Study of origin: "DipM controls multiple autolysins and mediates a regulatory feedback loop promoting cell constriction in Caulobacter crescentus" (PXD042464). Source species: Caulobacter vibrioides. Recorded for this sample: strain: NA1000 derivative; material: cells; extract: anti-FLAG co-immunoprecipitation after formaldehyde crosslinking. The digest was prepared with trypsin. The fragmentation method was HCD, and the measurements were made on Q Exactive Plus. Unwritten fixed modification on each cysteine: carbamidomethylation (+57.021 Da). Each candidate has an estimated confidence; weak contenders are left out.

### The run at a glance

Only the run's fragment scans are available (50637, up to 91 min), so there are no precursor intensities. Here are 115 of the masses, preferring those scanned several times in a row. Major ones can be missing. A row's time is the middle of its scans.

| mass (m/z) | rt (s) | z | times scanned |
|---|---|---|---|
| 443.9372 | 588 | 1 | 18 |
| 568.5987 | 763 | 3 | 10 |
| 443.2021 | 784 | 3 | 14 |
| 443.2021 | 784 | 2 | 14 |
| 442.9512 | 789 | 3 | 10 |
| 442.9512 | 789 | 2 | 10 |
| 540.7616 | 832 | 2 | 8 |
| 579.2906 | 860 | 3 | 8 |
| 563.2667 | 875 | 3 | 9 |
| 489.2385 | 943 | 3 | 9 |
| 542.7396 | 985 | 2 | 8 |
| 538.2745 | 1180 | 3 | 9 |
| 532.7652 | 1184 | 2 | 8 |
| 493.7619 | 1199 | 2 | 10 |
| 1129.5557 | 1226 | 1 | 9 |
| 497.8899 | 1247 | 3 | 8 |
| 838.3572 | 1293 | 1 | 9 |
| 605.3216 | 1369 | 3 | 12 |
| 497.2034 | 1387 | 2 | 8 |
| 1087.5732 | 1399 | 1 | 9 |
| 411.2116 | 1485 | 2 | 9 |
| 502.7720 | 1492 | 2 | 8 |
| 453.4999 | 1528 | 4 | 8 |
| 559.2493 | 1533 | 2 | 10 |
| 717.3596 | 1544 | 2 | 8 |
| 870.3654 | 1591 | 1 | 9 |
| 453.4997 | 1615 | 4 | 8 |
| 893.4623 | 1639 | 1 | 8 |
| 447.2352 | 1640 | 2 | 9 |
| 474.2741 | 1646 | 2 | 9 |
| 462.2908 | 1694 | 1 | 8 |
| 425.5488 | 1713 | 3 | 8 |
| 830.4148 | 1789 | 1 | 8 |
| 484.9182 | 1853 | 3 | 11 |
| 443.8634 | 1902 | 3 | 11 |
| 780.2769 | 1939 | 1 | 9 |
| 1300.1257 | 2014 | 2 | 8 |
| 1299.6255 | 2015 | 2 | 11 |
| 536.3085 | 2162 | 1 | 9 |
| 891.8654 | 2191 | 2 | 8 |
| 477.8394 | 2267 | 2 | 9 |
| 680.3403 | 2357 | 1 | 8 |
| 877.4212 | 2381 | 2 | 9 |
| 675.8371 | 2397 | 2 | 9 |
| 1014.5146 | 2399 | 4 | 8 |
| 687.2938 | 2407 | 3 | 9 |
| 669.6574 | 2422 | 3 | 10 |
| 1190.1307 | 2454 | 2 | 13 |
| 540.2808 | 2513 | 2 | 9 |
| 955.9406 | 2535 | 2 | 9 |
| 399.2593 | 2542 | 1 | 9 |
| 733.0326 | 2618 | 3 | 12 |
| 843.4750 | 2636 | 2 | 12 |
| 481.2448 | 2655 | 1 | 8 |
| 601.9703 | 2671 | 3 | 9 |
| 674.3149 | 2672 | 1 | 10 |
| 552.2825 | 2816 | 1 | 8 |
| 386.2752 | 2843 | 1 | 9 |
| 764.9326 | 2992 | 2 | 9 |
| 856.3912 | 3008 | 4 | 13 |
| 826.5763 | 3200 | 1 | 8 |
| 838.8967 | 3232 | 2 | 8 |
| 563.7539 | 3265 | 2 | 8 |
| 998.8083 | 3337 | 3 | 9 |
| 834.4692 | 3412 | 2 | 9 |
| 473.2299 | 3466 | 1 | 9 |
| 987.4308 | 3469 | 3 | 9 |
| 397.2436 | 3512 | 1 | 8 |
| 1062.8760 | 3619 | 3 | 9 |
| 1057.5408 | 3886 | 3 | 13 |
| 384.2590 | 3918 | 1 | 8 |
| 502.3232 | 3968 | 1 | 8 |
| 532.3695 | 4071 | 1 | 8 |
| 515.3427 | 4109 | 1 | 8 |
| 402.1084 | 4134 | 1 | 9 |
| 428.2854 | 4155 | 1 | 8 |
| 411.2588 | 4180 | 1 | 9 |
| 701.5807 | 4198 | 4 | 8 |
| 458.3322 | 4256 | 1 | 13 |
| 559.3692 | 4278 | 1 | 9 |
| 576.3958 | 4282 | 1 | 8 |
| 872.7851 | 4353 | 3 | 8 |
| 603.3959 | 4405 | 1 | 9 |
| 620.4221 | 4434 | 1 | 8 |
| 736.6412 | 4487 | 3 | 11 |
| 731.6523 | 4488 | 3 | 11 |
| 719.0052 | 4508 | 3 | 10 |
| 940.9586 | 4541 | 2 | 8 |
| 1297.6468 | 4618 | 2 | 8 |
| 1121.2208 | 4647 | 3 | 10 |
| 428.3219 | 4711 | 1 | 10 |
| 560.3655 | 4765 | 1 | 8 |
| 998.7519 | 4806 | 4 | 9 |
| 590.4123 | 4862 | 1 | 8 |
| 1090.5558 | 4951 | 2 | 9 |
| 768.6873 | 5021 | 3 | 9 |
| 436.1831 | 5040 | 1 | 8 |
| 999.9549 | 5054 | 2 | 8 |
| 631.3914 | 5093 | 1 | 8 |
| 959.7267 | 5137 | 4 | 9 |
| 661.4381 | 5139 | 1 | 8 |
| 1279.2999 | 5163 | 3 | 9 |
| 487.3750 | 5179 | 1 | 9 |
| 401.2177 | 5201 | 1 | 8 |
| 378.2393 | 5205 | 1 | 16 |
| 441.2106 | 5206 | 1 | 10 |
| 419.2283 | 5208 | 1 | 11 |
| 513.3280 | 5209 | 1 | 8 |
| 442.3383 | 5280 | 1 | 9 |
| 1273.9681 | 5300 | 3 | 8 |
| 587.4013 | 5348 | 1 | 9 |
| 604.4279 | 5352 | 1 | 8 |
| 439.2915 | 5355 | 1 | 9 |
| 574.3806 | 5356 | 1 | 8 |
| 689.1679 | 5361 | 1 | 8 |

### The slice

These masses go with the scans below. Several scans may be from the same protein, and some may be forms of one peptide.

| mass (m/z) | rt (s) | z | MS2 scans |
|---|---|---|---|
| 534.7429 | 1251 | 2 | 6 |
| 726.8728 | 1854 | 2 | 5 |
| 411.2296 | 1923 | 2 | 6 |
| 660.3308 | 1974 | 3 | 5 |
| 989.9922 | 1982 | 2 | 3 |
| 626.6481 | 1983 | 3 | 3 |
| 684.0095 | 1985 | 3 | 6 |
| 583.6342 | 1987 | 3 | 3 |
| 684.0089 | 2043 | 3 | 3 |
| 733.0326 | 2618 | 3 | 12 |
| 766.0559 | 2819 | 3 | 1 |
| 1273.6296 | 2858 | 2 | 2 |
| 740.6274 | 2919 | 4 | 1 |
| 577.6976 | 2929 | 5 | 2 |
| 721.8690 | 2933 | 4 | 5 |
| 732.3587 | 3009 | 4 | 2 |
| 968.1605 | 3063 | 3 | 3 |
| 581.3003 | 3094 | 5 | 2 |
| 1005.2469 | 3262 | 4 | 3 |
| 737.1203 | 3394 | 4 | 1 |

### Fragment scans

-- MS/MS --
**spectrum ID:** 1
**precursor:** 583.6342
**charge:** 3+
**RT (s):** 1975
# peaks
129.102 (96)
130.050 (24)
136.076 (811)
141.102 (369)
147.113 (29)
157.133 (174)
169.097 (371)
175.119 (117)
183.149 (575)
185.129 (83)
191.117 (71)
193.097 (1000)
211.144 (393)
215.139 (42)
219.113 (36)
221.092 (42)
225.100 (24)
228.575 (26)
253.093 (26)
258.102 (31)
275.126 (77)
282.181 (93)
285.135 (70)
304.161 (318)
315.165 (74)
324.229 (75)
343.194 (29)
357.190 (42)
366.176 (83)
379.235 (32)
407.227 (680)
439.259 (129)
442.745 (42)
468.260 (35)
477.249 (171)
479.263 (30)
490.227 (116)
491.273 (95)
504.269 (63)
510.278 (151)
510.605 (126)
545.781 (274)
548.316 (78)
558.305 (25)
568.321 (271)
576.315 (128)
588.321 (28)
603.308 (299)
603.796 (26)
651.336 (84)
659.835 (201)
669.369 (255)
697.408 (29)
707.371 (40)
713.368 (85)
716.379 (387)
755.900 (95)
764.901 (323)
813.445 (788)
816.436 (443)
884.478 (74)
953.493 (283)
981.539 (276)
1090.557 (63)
Top candidate: GYPLLDHHFTPRPGAA
Estimated probability: 0.99
Assignments: 193.097 is a2, 136.076 is imm Y, 183.149 is internal PL-CO, 816.436 is y8, 211.144 is internal PL, 716.379 is y13^2+, 764.901 is y14^2+, 953.493 is y9, 545.781 is y10^2+, 568.321 is y6, 669.369 is y7, 659.835 is y12^2+, 477.249 is y9^2+, 439.259 is internal PLLD, 576.315 is internal PLLDH, 755.900 is y14-H2O^2+, 713.368 is internal PLLDHH, 366.176 is internal LDH, 275.126 is internal HH, 324.229 is internal PLL, 315.165 is y4, 285.135 is internal HF, 1090.557 is y10, 221.092 is b2, 707.371 is y13-H2O^2+, 479.263 is internal LLDH, 253.093 is internal DH, 225.100 is internal DH-CO

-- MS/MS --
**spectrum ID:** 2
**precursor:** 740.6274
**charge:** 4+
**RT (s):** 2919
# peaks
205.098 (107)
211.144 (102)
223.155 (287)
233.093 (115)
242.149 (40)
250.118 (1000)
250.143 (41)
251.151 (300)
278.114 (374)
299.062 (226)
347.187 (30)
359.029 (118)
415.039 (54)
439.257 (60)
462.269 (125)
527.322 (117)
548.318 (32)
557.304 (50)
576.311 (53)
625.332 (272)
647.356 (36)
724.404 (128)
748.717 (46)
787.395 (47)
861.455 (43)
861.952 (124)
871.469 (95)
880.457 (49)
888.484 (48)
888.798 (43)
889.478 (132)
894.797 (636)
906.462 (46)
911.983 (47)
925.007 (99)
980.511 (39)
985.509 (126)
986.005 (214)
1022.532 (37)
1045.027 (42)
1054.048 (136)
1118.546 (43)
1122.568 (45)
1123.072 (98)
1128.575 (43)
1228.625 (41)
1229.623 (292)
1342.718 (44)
Top candidate: no reliable match

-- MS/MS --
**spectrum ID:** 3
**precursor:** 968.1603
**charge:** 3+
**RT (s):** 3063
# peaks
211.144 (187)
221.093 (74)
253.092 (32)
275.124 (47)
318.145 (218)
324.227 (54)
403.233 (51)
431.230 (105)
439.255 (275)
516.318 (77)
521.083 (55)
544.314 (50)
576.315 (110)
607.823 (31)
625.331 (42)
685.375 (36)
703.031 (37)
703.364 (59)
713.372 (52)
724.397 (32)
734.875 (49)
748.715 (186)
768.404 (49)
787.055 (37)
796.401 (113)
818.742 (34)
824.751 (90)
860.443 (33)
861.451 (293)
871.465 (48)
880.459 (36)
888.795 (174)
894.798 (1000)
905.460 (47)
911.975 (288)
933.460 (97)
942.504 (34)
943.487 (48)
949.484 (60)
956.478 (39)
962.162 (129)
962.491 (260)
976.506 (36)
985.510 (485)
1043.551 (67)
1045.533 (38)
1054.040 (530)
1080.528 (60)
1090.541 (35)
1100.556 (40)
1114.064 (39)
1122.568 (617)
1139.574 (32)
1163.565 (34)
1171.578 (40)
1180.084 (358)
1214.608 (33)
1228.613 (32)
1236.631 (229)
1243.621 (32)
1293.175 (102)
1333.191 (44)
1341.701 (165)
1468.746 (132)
Relative to scan 1, this peptide measures about 1153.58 Da heavier. The peaks in common include scan 1's b2. Shifted by that mass, divided by the ion's charge: that scan's y4 to 1468.746 (y14 here), y9^2+ to 1054.040 (y19^2+ here), y10^2+ to 1122.568 (y20^2+ here), y12^2+ to 1236.631 (y22^2+ here), y13^2+ to 1293.175 (y23^2+ here).
Top candidate: GYPLLDHHFTPRPGAAETAFVYSISR
Estimated probability: 0.99
Assignments: 894.798 is y24^3+, 1122.568 is y20^2+, 1054.040 is y19^2+, 985.510 is y18^2+, 1180.084 is y21^2+, 861.451 is y16^2+, 911.975 is y17^2+, 439.255 is internal PLLD, 962.491 is parent-NH3^3+, 1236.631 is y22^2+, 318.145 is b3, 211.144 is internal PL, 1341.701 is y24^2+, 1468.746 is y14, 962.162 is parent-H2O^3+, 796.401 is b7, 576.315 is internal PLLDH, 431.230 is b4, 1293.175 is y23^2+, 933.460 is b8, 516.318 is a5, 221.093 is b2, 1043.551 is y9, 1080.528 is b9, 324.227 is internal PLL, 713.372 is internal PLLDHH, 403.233 is a4, 544.314 is b5, 734.875 is y14^2+, 768.404 is a7, 871.465 is y7, 275.124 is internal HH, 905.460 is a8, 1333.191 is y24-NH3^2+, 625.331 is y5, 1171.578 is y21-NH3^2+, 1114.064 is y20-NH3^2+, 1045.533 is y19-NH3^2+, 976.506 is y18-H2O^2+, 942.504 is y8, 1163.565 is b10-H2O, 1243.621 is y11, 253.092 is internal DH, 724.397 is y6, 1139.574 is b21^2+

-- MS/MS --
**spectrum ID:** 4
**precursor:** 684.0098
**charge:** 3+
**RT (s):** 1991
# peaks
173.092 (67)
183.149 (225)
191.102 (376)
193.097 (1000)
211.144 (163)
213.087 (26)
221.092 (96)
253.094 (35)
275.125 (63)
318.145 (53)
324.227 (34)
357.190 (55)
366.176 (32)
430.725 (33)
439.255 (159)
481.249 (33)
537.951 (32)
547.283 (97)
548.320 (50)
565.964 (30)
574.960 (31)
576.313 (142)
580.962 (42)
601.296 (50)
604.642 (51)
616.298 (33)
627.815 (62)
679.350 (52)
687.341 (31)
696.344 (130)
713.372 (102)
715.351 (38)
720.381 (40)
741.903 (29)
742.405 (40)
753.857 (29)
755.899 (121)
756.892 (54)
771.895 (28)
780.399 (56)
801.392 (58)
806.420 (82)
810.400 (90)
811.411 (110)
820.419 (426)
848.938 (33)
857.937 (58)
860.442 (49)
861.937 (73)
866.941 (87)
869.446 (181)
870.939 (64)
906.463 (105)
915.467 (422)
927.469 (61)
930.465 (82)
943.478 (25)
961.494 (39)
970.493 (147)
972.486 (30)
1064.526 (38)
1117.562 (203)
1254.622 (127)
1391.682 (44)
Compared with scan 1, the neutral mass is about 301.13 Da heavier. Shared peaks include that scan's b2. Shifted by that mass: scan 1's y4 to 616.298 (y7 here), y6 to 869.446 (y9 here), y7 to 970.493 (y10 here), y8 to 1117.562 (y11 here), y9 to 1254.622 (y12 here).
Top candidate: GYPLLDHHFTPRPGAAETA
Estimated probability: 0.99
Assignments: 193.097 is a2, 915.467 is y17^2+, 191.102 is y2, 183.149 is internal PL-CO, 1117.562 is y11, 869.446 is y9, 211.144 is internal PL, 439.255 is internal PLLD, 970.493 is y10, 576.313 is internal PLLDH, 696.344 is y13^2+, 1254.622 is y12, 906.463 is y17-H2O^2+, 713.372 is internal PLLDHH, 221.092 is b2, 810.400 is y15^2+, 866.941 is y16^2+, 930.465 is b17^2+, 173.092 is y2-H2O, 275.125 is internal HH, 627.815 is y12^2+, 801.392 is y15-H2O^2+, 857.937 is y16-H2O^2+, 318.145 is b3, 1391.682 is y13, 253.094 is internal DH, 324.227 is internal PLL, 616.298 is y7, 366.176 is internal LDH, 687.341 is y13-H2O^2+, 753.857 is y14^2+

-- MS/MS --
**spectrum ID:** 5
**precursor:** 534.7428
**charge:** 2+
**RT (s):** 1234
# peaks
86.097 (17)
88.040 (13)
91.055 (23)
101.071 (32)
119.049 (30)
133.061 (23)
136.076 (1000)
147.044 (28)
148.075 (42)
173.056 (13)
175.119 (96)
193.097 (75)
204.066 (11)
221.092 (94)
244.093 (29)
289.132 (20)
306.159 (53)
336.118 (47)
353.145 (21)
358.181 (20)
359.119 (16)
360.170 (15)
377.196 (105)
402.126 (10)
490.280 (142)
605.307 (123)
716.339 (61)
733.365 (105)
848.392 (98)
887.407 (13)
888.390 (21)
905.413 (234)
Top candidate: YGDQDLAMR
Estimated probability: 0.99
Assignments: 136.076 is imm Y, 905.413 is y8, 490.280 is y4, 605.307 is y5, 377.196 is y3, 733.365 is y6, 848.392 is y7, 175.119 is y1, 221.092 is b2, 193.097 is a2, 716.339 is y6-NH3, 306.159 is y2, 336.118 is b3, 101.071 is imm Q, 244.093 is internal DQ, 888.390 is y8-NH3, 289.132 is y2-NH3, 358.181 is y6-H2O^2+, 86.097 is imm L/I, 359.119 is internal DQD, 360.170 is y3-NH3, 173.056 is internal GD, 88.040 is imm D, 887.407 is y8-H2O

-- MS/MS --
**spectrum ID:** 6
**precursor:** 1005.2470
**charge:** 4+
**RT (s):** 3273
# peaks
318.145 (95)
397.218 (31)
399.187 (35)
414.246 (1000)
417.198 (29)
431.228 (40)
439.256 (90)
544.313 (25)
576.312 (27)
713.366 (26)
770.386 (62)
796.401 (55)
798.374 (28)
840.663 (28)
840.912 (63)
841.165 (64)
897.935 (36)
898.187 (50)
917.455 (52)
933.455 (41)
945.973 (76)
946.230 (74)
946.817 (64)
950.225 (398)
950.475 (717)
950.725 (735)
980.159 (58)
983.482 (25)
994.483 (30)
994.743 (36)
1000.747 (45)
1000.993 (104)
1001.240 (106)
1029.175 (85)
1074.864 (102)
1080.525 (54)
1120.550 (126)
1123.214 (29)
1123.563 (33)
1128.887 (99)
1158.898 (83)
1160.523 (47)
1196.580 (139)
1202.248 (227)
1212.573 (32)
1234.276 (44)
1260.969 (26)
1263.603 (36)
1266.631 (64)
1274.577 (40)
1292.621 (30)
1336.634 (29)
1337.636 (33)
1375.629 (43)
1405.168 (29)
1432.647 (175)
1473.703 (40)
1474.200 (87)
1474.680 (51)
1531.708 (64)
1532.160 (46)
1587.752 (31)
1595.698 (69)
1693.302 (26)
Compared with scan 3, the neutral mass is about 1115.50 Da heavier. Recurring here: scan 3's b3, b4, b5, b7, b8 and b9. Moved by the same mass, divided by the ion's charge: that scan's y14^2+ to 1292.621 (y24^2+ here), y24^3+ to 1266.631 (y34^3+ here).
Top candidate: GYPLLDHHFTPRPGAAETAFVYSISRQESNFDPAAR
Estimated probability: 0.90
Assignments: 414.246 is y4, 950.725 is y34^4+ 2nd isotope, 950.475 is y34^4+ isotope, 950.225 is y34^4+, 1202.248 is b32^3+, 1196.580 is y32^3+, 1120.550 is y30^3+, 1001.240 is parent-NH3^4+ isotope, 1000.993 is parent-NH3^4+, 1074.864 is y29^3+, 318.145 is b3, 439.256 is internal PLLD, 1029.175 is y28^3+, 1158.898 is y31^3+, 1266.631 is y34^3+, 980.159 is y27^3+, 796.401 is b7, 1080.525 is b9, 1000.747 is parent-H2O^4+, 1234.276 is y33^3+, 933.455 is b8, 1473.703 is y13-NH3, 431.228 is b4, 397.218 is y4-NH3, 1292.621 is y24^2+, 576.312 is internal PLLDH, 544.313 is b5

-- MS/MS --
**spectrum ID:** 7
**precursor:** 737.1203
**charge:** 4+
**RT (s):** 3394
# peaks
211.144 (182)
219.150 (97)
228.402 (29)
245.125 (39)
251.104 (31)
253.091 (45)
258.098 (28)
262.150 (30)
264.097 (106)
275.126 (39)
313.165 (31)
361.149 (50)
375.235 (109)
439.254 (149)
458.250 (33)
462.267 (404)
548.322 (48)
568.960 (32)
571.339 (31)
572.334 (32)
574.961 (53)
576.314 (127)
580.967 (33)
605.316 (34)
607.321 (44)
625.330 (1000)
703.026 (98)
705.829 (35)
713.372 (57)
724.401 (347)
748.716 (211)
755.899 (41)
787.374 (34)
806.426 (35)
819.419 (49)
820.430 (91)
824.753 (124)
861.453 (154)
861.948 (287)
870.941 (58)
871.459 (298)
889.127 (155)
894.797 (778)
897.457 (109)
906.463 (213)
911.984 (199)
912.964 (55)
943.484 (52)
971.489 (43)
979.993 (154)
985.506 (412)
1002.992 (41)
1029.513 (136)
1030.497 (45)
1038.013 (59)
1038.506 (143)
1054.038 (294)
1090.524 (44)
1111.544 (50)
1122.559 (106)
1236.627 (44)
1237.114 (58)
Compared with scan 3, this peptide measures about 42.99 Da heavier. The peaks in common include scan 3's y7, y16^2+, y17^2+, y18^2+, y19^2+, y20^2+, y22^2+ and y24^3+.
Top candidate: [Carbamyl]-GYPLLDHHFTPRPGAAETAFVYSISR
Estimated probability: 0.80
Assignments: 625.330 is y5, 894.797 is y24^3+, 985.506 is y18^2+, 462.267 is y4, 724.401 is y6, 871.459 is y7, 1054.038 is y19^2+, 861.948 is y16^2+ isotope, 748.716 is y20^3+, 911.984 is y17^2+, 211.144 is internal PL, 861.453 is y16^2+, 439.254 is internal PLLD, 1038.506 is b19^2+ isotope, 576.314 is internal PLLDH, 824.753 is y22^3+, 375.235 is y3, 1122.559 is y20^2+, 264.097 is b2, 703.026 is y19^3+, 1038.013 is b19^2+, 713.372 is internal PLLDHH, 361.149 is b3, 1111.544 is b20^2+, 253.091 is internal DH, 607.321 is y5-H2O, 1236.627 is y22^2+, 245.125 is y2-NH3, 275.126 is internal HH, 313.165 is y5^2+, 251.104 is internal YS, 262.150 is y2

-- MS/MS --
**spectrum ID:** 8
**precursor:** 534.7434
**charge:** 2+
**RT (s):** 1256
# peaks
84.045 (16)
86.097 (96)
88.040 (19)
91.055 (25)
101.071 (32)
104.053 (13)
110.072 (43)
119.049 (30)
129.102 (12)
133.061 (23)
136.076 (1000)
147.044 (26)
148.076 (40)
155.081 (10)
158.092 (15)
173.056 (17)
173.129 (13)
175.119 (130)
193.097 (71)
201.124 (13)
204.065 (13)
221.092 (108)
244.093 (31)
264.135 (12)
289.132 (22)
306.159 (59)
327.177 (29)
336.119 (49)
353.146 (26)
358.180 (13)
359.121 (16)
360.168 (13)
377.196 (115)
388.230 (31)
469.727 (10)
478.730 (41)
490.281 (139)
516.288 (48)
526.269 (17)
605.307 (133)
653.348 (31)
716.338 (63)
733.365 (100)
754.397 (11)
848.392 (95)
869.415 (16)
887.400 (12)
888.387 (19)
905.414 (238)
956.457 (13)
Same precursor as scan 5 and at about the same time. Shared peaks include scan 5's y1, y2, y3, y4, y5, y6, y7 and y8.
Top candidate: YGDQDLAMR
Estimated probability: 0.99
Assignments: 136.076 is imm Y, 905.414 is y8, 490.281 is y4, 605.307 is y5, 175.119 is y1, 377.196 is y3, 221.092 is b2, 733.365 is y6, 86.097 is imm L/I, 848.392 is y7, 193.097 is a2, 716.338 is y6-NH3, 306.159 is y2, 336.119 is b3, 101.071 is imm Q, 244.093 is internal DQ, 289.132 is y2-NH3, 888.387 is y8-NH3, 88.040 is imm D, 173.056 is internal GD, 359.121 is internal DQD, 84.045 is imm Q-NH3, 158.092 is y1-NH3, 358.180 is y6-H2O^2+, 104.053 is imm M, 360.168 is y3-NH3, 887.400 is y8-H2O

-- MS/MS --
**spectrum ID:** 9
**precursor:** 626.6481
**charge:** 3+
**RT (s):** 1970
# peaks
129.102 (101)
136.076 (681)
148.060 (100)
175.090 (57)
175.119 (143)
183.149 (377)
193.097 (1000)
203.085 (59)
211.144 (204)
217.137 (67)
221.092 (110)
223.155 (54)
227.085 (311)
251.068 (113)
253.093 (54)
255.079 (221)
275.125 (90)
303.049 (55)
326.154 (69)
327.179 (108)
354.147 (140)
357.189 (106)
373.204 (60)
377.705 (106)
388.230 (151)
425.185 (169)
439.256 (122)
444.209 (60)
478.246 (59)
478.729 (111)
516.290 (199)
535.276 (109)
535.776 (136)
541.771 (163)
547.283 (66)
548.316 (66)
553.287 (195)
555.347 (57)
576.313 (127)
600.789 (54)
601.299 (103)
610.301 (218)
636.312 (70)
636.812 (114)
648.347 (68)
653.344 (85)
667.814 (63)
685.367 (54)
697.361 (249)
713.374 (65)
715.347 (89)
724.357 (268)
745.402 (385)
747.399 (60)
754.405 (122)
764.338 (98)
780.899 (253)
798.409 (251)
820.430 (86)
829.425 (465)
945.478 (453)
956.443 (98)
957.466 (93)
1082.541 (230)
Compared with scan 1, the neutral mass is about 129.04 Da heavier. The peaks in common include that scan's b2. Shifted by that mass: that scan's y4 to 444.209 (y5 here), y6 to 697.361 (y7 here), y7 to 798.409 (y8 here), y8 to 945.478 (y9 here), y9 to 1082.541 (y10 here).
Top candidate: GYPLLDHHFTPRPGAAE
Estimated probability: 0.99
Assignments: 193.097 is a2, 136.076 is imm Y, 829.425 is y15^2+, 945.478 is y9, 183.149 is internal PL-CO, 724.357 is y13^2+, 780.899 is y14^2+, 798.409 is y8, 697.361 is y7, 1082.541 is y10, 610.301 is y11^2+, 211.144 is internal PL, 553.287 is y15^3+, 541.771 is y10^2+, 576.313 is internal PLLDH, 439.256 is internal PLLD, 221.092 is b2, 601.299 is y11-H2O^2+, 148.060 is y1, 275.125 is internal HH, 715.347 is y13-H2O^2+, 713.374 is internal PLLDHH, 667.814 is y12^2+, 444.209 is y5, 253.093 is internal DH

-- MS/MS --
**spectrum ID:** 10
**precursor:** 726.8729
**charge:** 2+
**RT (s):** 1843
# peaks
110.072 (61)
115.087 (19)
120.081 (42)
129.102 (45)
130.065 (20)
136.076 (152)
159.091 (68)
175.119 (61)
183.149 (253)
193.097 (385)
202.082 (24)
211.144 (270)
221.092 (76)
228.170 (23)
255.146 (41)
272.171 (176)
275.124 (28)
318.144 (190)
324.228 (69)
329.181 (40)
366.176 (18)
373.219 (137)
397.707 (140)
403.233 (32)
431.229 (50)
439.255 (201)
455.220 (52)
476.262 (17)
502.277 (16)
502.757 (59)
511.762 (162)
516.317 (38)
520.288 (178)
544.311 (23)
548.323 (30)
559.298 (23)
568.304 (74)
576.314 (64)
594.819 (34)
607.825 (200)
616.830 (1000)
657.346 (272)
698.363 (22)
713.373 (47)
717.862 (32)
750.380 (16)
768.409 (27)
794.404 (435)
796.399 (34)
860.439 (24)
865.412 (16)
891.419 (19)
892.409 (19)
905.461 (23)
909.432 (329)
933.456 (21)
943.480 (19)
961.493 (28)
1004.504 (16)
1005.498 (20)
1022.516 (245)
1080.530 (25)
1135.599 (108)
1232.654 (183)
Against scan 1, this peptide measures about 296.15 Da lighter. Recurring here: that scan's b2. Shifted by that mass: that scan's y6 to 272.171 (y2 here), y7 to 373.219 (y3 here), y8 to 520.288 (y4 here), y9 to 657.346 (y5 here), y10 to 794.404 (y6 here).
Top candidate: GYPLLDHHFTPR
Estimated probability: 0.99
Assignments: 616.830 is y10^2+, 794.404 is y6, 193.097 is a2, 909.432 is y7, 657.346 is y5, 211.144 is internal PL, 183.149 is internal PL-CO, 1022.516 is y8, 439.255 is internal PLLD, 607.825 is y10-H2O^2+, 318.144 is b3, 1232.654 is y10, 520.288 is y4, 272.171 is y2, 511.762 is y8^2+, 136.076 is imm Y, 397.707 is y6^2+, 373.219 is y3, 1135.599 is y9, 221.092 is b2, 568.304 is y9^2+, 324.228 is internal PLL, 576.314 is internal PLLDH, 175.119 is y1, 110.072 is imm H, 502.757 is y8-H2O^2+, 455.220 is y7^2+, 431.229 is b4, 713.373 is internal PLLDHH, 120.081 is imm F, 255.146 is y2-NH3, 516.317 is a5, 796.399 is b7, 403.233 is a4, 717.862 is parent-H2O^2+, 275.124 is internal HH, 1080.530 is b9, 905.461 is a8, 544.311 is b5, 559.298 is y9-H2O^2+, 698.363 is y11^2+, 933.456 is b8, 1005.498 is y8-NH3, 892.409 is y7-NH3, 891.419 is y7-H2O, 366.176 is internal LDH, 1004.504 is y8-H2O, 502.277 is y4-H2O

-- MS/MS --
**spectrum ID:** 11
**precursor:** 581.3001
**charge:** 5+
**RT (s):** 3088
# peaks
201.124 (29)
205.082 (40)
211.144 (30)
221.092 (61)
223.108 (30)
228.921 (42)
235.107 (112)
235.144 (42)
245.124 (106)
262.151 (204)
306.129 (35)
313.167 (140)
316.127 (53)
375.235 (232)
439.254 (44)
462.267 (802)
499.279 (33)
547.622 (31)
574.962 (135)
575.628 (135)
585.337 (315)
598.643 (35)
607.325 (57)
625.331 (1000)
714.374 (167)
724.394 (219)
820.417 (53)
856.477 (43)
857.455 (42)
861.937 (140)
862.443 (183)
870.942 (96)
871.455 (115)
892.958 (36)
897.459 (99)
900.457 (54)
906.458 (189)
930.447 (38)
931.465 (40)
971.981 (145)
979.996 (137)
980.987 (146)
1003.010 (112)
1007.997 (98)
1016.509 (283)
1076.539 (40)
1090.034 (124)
Same neutral mass as scan 3, in a different charge state and at about the same time. Recurring here: that scan's b2, y5, y6 and y7.
Top candidate: GYPLLDHHFTPRPGAAETAFVYSISR
Estimated probability: 0.90
Assignments: 625.331 is y5, 462.267 is y4, 1016.509 is b19^2+, 375.235 is y3, 724.394 is y6, 262.151 is y2, 862.443 is y23^3+, 980.987 is b18^2+, 971.981 is b18-H2O^2+, 313.167 is y5^2+, 1090.034 is b20^2+, 871.455 is y7, 245.124 is y2-NH3, 1007.997 is b19-NH3^2+, 221.092 is b2, 607.325 is y5-H2O, 439.254 is internal PLLD, 930.447 is b17^2+, 211.144 is internal PL, 201.124 is internal SI

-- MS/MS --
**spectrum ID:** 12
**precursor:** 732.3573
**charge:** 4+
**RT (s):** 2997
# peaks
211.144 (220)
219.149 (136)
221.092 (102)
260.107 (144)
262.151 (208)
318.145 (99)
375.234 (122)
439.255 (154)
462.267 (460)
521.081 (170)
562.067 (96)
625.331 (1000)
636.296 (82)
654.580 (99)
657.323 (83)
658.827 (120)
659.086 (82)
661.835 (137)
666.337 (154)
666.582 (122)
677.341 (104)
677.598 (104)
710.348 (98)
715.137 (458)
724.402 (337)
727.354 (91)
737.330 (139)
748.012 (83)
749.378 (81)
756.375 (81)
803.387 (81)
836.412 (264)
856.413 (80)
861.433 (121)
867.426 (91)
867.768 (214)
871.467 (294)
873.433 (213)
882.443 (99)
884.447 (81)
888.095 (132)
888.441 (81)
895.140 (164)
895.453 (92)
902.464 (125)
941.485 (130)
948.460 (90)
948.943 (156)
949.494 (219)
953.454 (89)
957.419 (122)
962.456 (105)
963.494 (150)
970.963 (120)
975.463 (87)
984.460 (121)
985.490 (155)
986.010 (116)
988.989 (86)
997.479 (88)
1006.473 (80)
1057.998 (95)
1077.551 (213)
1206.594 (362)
Top candidate: GYPLLDHHFTPRPGAAETAFVYSISR plus an aluminium ion in place of three protons (+23.958 Da), site not determined
Estimated probability: 0.40
Assignments: 625.331 is y5, 462.267 is y4, 724.402 is y6, 871.467 is y7, 873.433 is y16^2+, 262.151 is y2, 439.255 is internal PLLD, 375.234 is y3, 984.460 is b18-NH3^2+, 677.598 is y24^4+ isotope, 677.341 is y24^4+, 221.092 is b2, 318.145 is b3

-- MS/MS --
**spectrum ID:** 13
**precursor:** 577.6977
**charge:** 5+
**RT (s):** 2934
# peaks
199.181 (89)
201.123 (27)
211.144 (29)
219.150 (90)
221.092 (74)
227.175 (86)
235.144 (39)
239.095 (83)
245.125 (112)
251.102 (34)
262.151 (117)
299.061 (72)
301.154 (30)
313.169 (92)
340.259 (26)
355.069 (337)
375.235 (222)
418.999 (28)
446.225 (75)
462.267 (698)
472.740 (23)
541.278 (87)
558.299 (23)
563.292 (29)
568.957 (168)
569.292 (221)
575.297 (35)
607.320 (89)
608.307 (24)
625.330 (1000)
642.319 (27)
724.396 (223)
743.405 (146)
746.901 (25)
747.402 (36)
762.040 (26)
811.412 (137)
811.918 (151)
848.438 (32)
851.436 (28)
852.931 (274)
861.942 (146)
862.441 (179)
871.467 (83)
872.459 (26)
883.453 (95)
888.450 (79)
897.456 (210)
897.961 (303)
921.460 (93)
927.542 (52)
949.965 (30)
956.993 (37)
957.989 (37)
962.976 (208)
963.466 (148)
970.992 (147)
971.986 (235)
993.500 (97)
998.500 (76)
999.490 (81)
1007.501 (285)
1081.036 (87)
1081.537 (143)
Top candidate: GYPLLDHHFT[Dehydrated]PRPGAAETAFVYSISR
Estimated probability: 0.20
Other possibilities: GYPLLD[Dehydrated]HHFTPRPGAAETAFVYSISR (0.10)
Assignments for the first candidate: 625.330 is y5, 462.267 is y4, 1007.501 is b19^2+, 971.986 is b18^2+, 724.396 is y6, 375.235 is y3, 962.976 is b18-H2O^2+, 963.466 is b18-NH3^2+, 1081.537 is b20^2+ isotope, 262.151 is y2, 245.125 is y2-NH3, 921.460 is b17^2+, 313.169 is y5^2+, 607.320 is y5-H2O, 199.181 is internal LL-CO, 1081.036 is b20^2+, 227.175 is internal LL, 871.467 is y7, 998.500 is b19-H2O^2+, 221.092 is b2, 251.102 is internal YS, 211.144 is internal PL, 201.123 is internal SI, 608.307 is y5-NH3

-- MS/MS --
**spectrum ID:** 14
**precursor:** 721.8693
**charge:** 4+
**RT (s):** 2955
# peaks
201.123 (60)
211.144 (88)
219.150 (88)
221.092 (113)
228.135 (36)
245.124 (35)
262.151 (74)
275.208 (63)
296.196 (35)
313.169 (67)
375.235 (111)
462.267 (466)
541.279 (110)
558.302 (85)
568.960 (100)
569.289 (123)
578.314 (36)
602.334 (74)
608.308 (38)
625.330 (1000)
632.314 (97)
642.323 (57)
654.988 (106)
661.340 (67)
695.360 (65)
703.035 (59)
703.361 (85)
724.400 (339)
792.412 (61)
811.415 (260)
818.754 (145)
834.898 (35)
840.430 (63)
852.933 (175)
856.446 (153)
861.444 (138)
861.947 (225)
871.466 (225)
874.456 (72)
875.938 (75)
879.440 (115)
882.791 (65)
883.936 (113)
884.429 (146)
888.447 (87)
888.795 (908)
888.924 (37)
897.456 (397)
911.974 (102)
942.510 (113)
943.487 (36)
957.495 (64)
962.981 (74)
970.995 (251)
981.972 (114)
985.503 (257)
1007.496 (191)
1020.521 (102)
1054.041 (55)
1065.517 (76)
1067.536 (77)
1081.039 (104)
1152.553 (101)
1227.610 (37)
Compared with scan 3, the neutral mass is about 18.01 Da lighter. The peaks in common include scan 3's y5, y6, y7, y8, y16^2+, y17^2+, y18^2+ and y19^2+. Shifted by that mass, divided by the ion's charge: scan 3's y22^2+ to 1227.610, y24^3+ to 888.795.
Top candidate: GYPLLD[Dehydrated]HHFTPRPGAAETAFVYSISR
Estimated probability: 0.85
Assignments: 625.330 is y5, 888.795 is y24^3+, 462.267 is y4, 724.400 is y6, 985.503 is y18^2+, 871.466 is y7, 861.947 is y16^2+ isotope, 1007.496 is b19^2+, 852.933 is y16-NH3^2+, 856.446 is y23^3+, 818.754 is y22^3+, 861.444 is y16^2+, 942.510 is y8, 221.092 is b2, 375.235 is y3, 1081.039 is b20^2+, 911.974 is y17^2+, 211.144 is internal PL, 558.302 is internal PLLD[Dehydrated]H, 262.151 is y2, 962.981 is b18-H2O^2+, 313.169 is y5^2+, 695.360 is internal PLLD[Dehydrated]HH, 201.123 is internal SI, 703.035 is y19^3+, 1054.041 is y19^2+, 1227.610 is y22^2+, 245.124 is y2-NH3

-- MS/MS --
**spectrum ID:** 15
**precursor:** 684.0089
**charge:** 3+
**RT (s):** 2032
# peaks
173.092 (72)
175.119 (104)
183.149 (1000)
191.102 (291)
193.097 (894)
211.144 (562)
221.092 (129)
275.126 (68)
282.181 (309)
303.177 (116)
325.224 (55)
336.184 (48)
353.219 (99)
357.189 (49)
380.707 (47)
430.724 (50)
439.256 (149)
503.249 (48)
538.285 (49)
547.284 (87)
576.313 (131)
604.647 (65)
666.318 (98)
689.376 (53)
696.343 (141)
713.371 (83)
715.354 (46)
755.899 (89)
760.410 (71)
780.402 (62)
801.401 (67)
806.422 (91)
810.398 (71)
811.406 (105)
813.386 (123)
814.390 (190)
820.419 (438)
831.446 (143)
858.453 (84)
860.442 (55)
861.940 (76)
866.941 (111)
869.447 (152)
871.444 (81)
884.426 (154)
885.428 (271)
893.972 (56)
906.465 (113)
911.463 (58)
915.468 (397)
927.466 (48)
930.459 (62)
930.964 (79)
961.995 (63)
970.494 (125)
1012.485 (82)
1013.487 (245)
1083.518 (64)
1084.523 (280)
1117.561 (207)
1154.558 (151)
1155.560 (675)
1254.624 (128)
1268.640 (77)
Same precursor as scan 4. Shared peaks include that scan's y9, y10, y11, y12, y13^2+, y15^2+, y16^2+ and y17^2+.
Top candidate: GYPLLDHHFTPRPGAAETA
Estimated probability: 0.99
Assignments: 193.097 is a2, 915.468 is y17^2+, 191.102 is y2, 1117.561 is y11, 869.447 is y9, 439.256 is internal PLLD, 696.343 is y13^2+, 576.313 is internal PLLDH, 221.092 is b2, 1254.624 is y12, 970.494 is y10, 906.465 is y17-H2O^2+, 866.941 is y16^2+, 713.371 is internal PLLDHH, 930.964 is b17^2+ isotope, 173.092 is y2-H2O, 810.398 is y15^2+, 801.401 is y15-H2O^2+, 930.459 is b17^2+

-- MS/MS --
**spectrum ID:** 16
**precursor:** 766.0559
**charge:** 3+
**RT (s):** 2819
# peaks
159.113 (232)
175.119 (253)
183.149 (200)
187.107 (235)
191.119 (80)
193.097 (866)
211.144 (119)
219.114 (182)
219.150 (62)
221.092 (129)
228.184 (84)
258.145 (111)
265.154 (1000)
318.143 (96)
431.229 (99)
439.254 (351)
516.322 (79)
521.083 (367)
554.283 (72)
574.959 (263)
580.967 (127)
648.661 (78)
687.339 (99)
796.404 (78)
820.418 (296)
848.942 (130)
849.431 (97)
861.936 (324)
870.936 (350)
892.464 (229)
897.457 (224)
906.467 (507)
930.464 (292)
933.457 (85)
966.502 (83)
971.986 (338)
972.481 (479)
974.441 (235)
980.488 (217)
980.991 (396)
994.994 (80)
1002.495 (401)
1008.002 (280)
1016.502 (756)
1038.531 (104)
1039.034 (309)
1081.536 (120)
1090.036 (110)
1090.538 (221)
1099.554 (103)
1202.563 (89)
Compared with scan 4, the neutral mass is about 246.14 Da heavier. Recurring here: scan 4's b2, b3 and b17^2+. Moved by the same mass, divided by the ion's charge: that scan's y17^2+ to 1038.531 (y19^2+ here).
Top candidate: GYPLLDHHFTPRPGAAETAFV
Estimated probability: 0.90
Assignments: 265.154 is y2, 193.097 is a2, 1016.502 is b19^2+, 972.481 is b18-NH3^2+, 980.991 is b18^2+, 439.254 is internal PLLD, 971.986 is b18-H2O^2+, 930.464 is b17^2+, 1008.002 is b19-NH3^2+, 1090.538 is b20^2+ isotope, 183.149 is internal PL-CO, 219.114 is internal AF, 221.092 is b2, 1081.536 is b20-NH3^2+, 211.144 is internal PL, 1090.036 is b20^2+, 1038.531 is y19^2+, 431.229 is b4, 318.143 is b3, 933.457 is b8, 191.119 is internal AF-CO, 796.404 is b7

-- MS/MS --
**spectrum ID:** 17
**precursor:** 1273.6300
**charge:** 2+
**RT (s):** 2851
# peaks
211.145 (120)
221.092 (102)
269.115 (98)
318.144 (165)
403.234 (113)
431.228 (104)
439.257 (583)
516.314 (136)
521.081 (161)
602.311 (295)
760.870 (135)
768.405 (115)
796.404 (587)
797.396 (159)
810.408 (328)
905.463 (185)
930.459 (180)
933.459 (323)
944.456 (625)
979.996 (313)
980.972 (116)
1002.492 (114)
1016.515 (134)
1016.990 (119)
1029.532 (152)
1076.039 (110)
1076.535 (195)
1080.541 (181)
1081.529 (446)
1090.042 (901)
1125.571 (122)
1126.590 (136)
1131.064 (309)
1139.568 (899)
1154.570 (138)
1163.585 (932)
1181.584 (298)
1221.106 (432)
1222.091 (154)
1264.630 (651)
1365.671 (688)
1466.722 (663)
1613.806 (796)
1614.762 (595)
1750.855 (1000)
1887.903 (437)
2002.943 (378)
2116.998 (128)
Relative to scan 16, this peptide measures about 250.10 Da heavier. Shared peaks include that scan's b3, b4, b7, b8, b17^2+, b18^2+, b19^2+ and b20^2+. Shifted by that mass, divided by the ion's charge: scan 16's y19^2+ to 1163.585 (y21^2+ here).
Top candidate: GYPLLDHHFTPRPGAAETAFVYS
Estimated probability: 0.99
Assignments: 1750.855 is y16, 1163.585 is y21^2+, 1090.042 is b20^2+, 1139.568 is b21^2+, 1613.806 is y15, 1365.671 is y13, 1466.722 is y14, 1264.630 is parent-H2O^2+, 944.456 is y17^2+, 796.404 is b7, 439.257 is internal PLLD, 1081.529 is b20-NH3^2+, 1887.903 is y17, 1221.106 is b22^2+, 2002.943 is y18, 933.459 is b8, 1131.064 is b21-NH3^2+, 1181.584 is b10, 905.463 is a8, 1080.541 is b9, 930.459 is b17^2+, 318.144 is b3, 1154.570 is y21-H2O^2+, 1016.515 is b19^2+, 211.145 is internal PL, 980.972 is b18^2+, 768.405 is a7, 403.234 is a4, 431.228 is b4, 221.092 is b2, 269.115 is y2

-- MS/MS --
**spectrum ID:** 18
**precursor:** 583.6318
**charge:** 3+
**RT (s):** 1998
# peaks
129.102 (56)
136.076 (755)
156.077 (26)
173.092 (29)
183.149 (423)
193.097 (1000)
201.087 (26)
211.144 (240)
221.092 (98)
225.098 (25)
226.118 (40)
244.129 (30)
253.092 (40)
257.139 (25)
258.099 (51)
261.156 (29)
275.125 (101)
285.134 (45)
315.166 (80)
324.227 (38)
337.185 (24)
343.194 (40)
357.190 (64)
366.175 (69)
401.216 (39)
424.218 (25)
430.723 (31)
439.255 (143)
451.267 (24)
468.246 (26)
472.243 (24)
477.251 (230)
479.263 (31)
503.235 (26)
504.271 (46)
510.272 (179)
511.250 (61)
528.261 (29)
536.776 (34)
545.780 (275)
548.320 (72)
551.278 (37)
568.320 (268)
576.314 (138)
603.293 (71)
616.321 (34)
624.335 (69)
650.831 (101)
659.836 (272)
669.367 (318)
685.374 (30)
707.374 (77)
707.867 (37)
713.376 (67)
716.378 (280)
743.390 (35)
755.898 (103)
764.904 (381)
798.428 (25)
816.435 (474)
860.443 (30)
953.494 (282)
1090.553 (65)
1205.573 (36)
Same precursor as scan 1 and at about the same time. The peaks in common include scan 1's y8, y9, y9^2+, y10, y10^2+, y12^2+, y13^2+ and y14^2+.
Top candidate: GYPLLDHHFTPRPGAA
Estimated probability: 0.99
Assignments: 193.097 is a2, 136.076 is imm Y, 816.435 is y8, 183.149 is internal PL-CO, 764.904 is y14^2+, 669.367 is y7, 953.494 is y9, 716.378 is y13^2+, 545.780 is y10^2+, 659.836 is y12^2+, 568.320 is y6, 211.144 is internal PL, 477.251 is y9^2+, 510.272 is y14^3+, 439.255 is internal PLLD, 576.314 is internal PLLDH, 755.898 is y14-H2O^2+, 650.831 is y12-H2O^2+, 275.125 is internal HH, 221.092 is b2, 315.166 is y4, 707.374 is y13-H2O^2+, 603.293 is y11^2+, 366.175 is internal LDH, 713.376 is internal PLLDHH, 1090.553 is y10, 285.134 is internal HF, 253.092 is internal DH, 226.118 is internal PGA, 324.227 is internal PLL, 707.867 is y13-NH3^2+, 1205.573 is y11, 536.776 is y10-H2O^2+, 479.263 is internal LLDH, 468.246 is y9-H2O^2+, 503.235 is internal LDHH, 798.428 is y8-H2O, 257.139 is internal HF-CO, 225.098 is internal DH-CO

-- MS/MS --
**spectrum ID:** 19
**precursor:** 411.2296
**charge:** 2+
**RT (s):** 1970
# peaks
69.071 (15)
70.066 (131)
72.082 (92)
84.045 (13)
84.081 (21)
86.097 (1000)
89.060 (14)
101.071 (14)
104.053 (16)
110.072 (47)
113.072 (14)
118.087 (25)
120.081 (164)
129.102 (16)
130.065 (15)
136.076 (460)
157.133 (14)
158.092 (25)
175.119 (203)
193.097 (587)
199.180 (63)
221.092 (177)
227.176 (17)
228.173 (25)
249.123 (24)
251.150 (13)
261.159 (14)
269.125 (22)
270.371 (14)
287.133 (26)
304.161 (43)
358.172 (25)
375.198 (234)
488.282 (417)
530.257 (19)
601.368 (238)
Top candidate: GYILAER
Estimated probability: 0.99
Assignments: 86.097 is imm L/I, 193.097 is a2, 136.076 is imm Y, 488.282 is y4, 601.368 is y5, 375.198 is y3, 175.119 is y1, 221.092 is b2, 199.180 is internal IL-CO, 304.161 is y2, 287.133 is y2-NH3, 358.172 is y3-NH3, 158.092 is y1-NH3, 227.176 is internal IL, 84.045 is imm E-H2O

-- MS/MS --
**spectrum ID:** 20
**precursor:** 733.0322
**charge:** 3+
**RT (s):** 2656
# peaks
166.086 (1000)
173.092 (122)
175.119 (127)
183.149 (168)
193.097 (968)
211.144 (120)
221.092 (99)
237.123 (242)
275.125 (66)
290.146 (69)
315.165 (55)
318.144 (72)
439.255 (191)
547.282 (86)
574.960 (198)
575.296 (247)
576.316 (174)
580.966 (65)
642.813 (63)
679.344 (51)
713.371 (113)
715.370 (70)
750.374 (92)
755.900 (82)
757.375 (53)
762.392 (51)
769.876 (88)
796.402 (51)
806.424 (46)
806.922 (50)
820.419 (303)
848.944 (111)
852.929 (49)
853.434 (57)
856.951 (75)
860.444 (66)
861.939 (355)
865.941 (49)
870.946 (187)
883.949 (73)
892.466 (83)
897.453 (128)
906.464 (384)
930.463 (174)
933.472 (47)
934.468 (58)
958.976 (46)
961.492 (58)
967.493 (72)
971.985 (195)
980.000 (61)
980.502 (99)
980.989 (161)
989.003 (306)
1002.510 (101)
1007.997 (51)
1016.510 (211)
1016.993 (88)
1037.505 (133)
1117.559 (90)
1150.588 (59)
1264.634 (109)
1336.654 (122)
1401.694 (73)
Relative to scan 16, this peptide measures about 99.07 Da lighter. Shared peaks include scan 16's b2, b3, b7, b17^2+ and b18^2+. Shifted by that mass, divided by the ion's charge: scan 16's y2 to 166.086 (y1 here), y19^2+ to 989.003 (y18^2+ here).
Top candidate: GYPLLDHHFTPRPGAAETAF
Estimated probability: 0.99
Assignments: 166.086 is y1, 193.097 is a2, 989.003 is y18^2+, 237.123 is y2, 1016.510 is y10, 971.985 is b18-H2O^2+, 439.255 is internal PLLD, 576.316 is internal PLLDH, 930.463 is b17^2+, 183.149 is internal PL-CO, 980.989 is b18^2+, 173.092 is internal TA, 211.144 is internal PL, 713.371 is internal PLLDHH, 1264.634 is y12, 980.502 is y18-NH3^2+, 221.092 is b2, 1117.559 is y11, 769.876 is y14^2+, 1401.694 is y13, 318.144 is b3, 290.146 is a3, 275.125 is internal HH, 980.000 is y18-H2O^2+, 1007.997 is b19-NH3^2+, 796.402 is b7, 865.941 is b16^2+

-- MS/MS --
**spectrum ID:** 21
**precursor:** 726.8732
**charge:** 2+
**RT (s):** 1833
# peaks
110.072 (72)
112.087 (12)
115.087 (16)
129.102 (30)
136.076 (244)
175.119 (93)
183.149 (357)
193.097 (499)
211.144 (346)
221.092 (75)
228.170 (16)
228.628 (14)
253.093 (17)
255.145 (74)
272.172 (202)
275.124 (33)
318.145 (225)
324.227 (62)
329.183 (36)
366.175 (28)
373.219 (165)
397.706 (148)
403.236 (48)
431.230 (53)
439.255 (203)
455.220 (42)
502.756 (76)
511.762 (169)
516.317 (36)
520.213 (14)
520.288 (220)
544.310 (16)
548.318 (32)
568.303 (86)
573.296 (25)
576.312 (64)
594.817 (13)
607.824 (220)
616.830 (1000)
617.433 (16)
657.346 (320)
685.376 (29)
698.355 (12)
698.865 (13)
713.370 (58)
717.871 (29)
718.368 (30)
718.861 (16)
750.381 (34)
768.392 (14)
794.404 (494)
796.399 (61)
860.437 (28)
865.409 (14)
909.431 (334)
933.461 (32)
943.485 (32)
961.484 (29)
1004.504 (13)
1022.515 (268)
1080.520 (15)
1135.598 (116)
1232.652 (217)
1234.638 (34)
Same precursor as scan 10 and at about the same time. The peaks in common include that scan's y7^2+, y8, y8^2+, y9, y9^2+, y10, y10^2+ and y11^2+.
Top candidate: GYPLLDHHFTPR
Estimated probability: 0.99
Assignments: 616.830 is y10^2+, 193.097 is a2, 794.404 is y6, 183.149 is internal PL-CO, 211.144 is internal PL, 909.431 is y7, 657.346 is y5, 1022.515 is y8, 136.076 is imm Y, 318.145 is b3, 607.824 is y10-H2O^2+, 520.288 is y4, 1232.652 is y10, 439.255 is internal PLLD, 272.172 is y2, 511.762 is y8^2+, 373.219 is y3, 397.706 is y6^2+, 1135.598 is y9, 175.119 is y1, 568.303 is y9^2+, 502.756 is y8-H2O^2+, 221.092 is b2, 255.145 is y2-NH3, 110.072 is imm H, 576.312 is internal PLLDH, 324.227 is internal PLL, 796.399 is b7, 713.370 is internal PLLDHH, 431.230 is b4, 403.236 is a4, 455.220 is y7^2+, 516.317 is a5, 275.124 is internal HH, 933.461 is b8, 718.368 is parent-H2O^2+ isotope, 717.871 is parent-H2O^2+, 366.175 is internal LDH, 253.093 is internal DH, 544.310 is b5, 1080.520 is b9, 1004.504 is y8-H2O, 698.355 is y11^2+, 112.087 is imm R-NH3

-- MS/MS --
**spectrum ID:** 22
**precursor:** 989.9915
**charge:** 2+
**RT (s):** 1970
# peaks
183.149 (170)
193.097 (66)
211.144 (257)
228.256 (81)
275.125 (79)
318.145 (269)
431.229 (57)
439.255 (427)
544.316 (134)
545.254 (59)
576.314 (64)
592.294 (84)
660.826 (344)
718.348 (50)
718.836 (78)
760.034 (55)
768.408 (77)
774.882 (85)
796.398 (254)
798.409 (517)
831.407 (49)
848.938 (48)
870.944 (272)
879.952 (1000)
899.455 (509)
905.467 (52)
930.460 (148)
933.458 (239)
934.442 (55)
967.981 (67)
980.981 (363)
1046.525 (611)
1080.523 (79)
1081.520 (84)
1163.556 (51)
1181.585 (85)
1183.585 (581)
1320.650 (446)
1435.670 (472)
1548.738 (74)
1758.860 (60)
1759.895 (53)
Against scan 15, this peptide measures about 71.04 Da lighter. Recurring here: scan 15's b17^2+. Moved by the same mass, divided by the ion's charge: that scan's y9 to 798.409 (y8 here), y10 to 899.455 (y9 here), y11 to 1046.525 (y10 here), y12 to 1183.585 (y11 here), y13^2+ to 660.826 (y12^2+ here).
Top candidate: GYPLLDHHFTPRPGAAET
Estimated probability: 0.99
Assignments: 879.952 is y16^2+, 1046.525 is y10, 1183.585 is y11, 798.409 is y8, 899.455 is y9, 1435.670 is y13, 1320.650 is y12, 439.255 is internal PLLD, 980.981 is parent-H2O^2+, 660.826 is y12^2+, 870.944 is y16-H2O^2+, 318.145 is b3, 211.144 is internal PL, 796.398 is b7, 933.458 is b8, 183.149 is internal PL-CO, 930.460 is b17^2+, 544.316 is b5, 1181.585 is b10, 774.882 is y14^2+, 592.294 is y11^2+, 1081.520 is b9 isotope, 275.125 is internal HH, 1080.523 is b9, 768.408 is a7, 1548.738 is y14, 193.097 is a2, 576.314 is internal PLLDH, 545.254 is y6, 431.229 is b4, 905.467 is a8, 1163.556 is b10-H2O, 718.348 is y13^2+

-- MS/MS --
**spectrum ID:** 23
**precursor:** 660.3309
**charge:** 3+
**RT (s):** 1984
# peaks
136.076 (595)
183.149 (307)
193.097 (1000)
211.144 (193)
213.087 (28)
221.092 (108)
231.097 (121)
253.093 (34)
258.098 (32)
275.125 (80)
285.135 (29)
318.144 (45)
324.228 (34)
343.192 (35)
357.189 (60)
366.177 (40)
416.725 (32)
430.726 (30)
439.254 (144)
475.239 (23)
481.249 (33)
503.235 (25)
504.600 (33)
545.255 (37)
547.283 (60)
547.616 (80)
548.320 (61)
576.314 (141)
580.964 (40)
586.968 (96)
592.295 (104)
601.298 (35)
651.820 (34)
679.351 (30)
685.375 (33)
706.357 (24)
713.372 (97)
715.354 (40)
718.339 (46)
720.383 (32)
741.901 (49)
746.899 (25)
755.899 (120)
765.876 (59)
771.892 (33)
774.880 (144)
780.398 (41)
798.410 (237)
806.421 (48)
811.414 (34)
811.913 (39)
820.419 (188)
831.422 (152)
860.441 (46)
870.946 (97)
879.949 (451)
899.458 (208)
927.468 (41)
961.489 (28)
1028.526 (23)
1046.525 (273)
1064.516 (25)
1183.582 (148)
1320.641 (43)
The same neutral mass as scan 22, at another charge and at about the same time. Shared peaks include that scan's y9, y10, y11, y11^2+, y12, y13^2+, y14^2+ and y16^2+.
Top candidate: GYPLLDHHFTPRPGAAET
Estimated probability: 0.99
Assignments: 193.097 is a2, 136.076 is imm Y, 879.949 is y16^2+, 183.149 is internal PL-CO, 1046.525 is y10, 798.410 is y8, 899.458 is y9, 211.144 is internal PL, 831.422 is y15^2+, 1183.582 is y11, 439.254 is internal PLLD, 774.880 is y14^2+, 576.314 is internal PLLDH, 231.097 is y2-H2O, 221.092 is b2, 592.295 is y11^2+, 870.946 is y16-H2O^2+, 713.372 is internal PLLDHH, 586.968 is y16^3+, 275.125 is internal HH, 765.876 is y14-H2O^2+, 718.339 is y13^2+, 318.144 is b3, 1320.641 is y12, 780.398 is y8-H2O, 366.177 is internal LDH, 545.255 is y6, 253.093 is internal DH, 324.228 is internal PLL, 651.820 is y12-H2O^2+, 285.135 is internal HF, 503.235 is internal LDHH

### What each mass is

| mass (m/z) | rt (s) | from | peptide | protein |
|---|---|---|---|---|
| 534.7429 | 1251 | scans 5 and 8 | YGDQDLAMR | sdpA |
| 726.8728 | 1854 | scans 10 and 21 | GYPLLDHHFTPR | sdpA |
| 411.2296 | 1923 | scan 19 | GYILAER | sdpA |
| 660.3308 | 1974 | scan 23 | GYPLLDHHFTPRPGAAET | sdpA |
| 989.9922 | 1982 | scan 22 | GYPLLDHHFTPRPGAAET | sdpA |
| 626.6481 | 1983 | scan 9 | GYPLLDHHFTPRPGAAE | sdpA |
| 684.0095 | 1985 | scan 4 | GYPLLDHHFTPRPGAAETA | sdpA |
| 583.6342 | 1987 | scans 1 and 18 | GYPLLDHHFTPRPGAA | sdpA |
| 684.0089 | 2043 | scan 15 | GYPLLDHHFTPRPGAAETA | sdpA |
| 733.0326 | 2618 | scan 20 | GYPLLDHHFTPRPGAAETAF | sdpA |
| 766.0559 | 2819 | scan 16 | GYPLLDHHFTPRPGAAETAFV | sdpA |
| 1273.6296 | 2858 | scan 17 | GYPLLDHHFTPRPGAAETAFVYS | sdpA |
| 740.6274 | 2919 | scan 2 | unassigned | - |
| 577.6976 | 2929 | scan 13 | GYPLLDHHFT[Dehydrated]PRPGAAETAFVYSISR (only a guess) | sdpA, if the peptide is right |
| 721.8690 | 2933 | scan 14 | GYPLLD[Dehydrated]HHFTPRPGAAETAFVYSISR | sdpA |
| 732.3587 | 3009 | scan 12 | GYPLLDHHFTPRPGAAETAFVYSISR, carrying an aluminium ion in place of three protons (+23.958 Da) at an undetermined site (only a guess) | sdpA, if the peptide is right |
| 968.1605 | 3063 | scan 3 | GYPLLDHHFTPRPGAAETAFVYSISR | sdpA |
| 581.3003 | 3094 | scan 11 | GYPLLDHHFTPRPGAAETAFVYSISR | sdpA |
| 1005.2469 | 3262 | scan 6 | GYPLLDHHFTPRPGAAETAFVYSISRQESNFDPAAR | sdpA |
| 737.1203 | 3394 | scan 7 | [Carbamyl]-GYPLLDHHFTPRPGAAETAFVYSISR (uncertain) | sdpA, if the peptide is right |

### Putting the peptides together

- Scans 1, 3, 4, 5, 6, 8, 9, 10, 11, 14, 15, 16, 17, 18, 19, 20, 21, 22 and 23: 12 peptides of Soluble lytic murein transglycosylase SdpA (sdpA, A0A0H3C7P1). These scans cover residues 488-496 and 505-547 of its 699 residues. Scans 7, 12 and 13 may belong here too.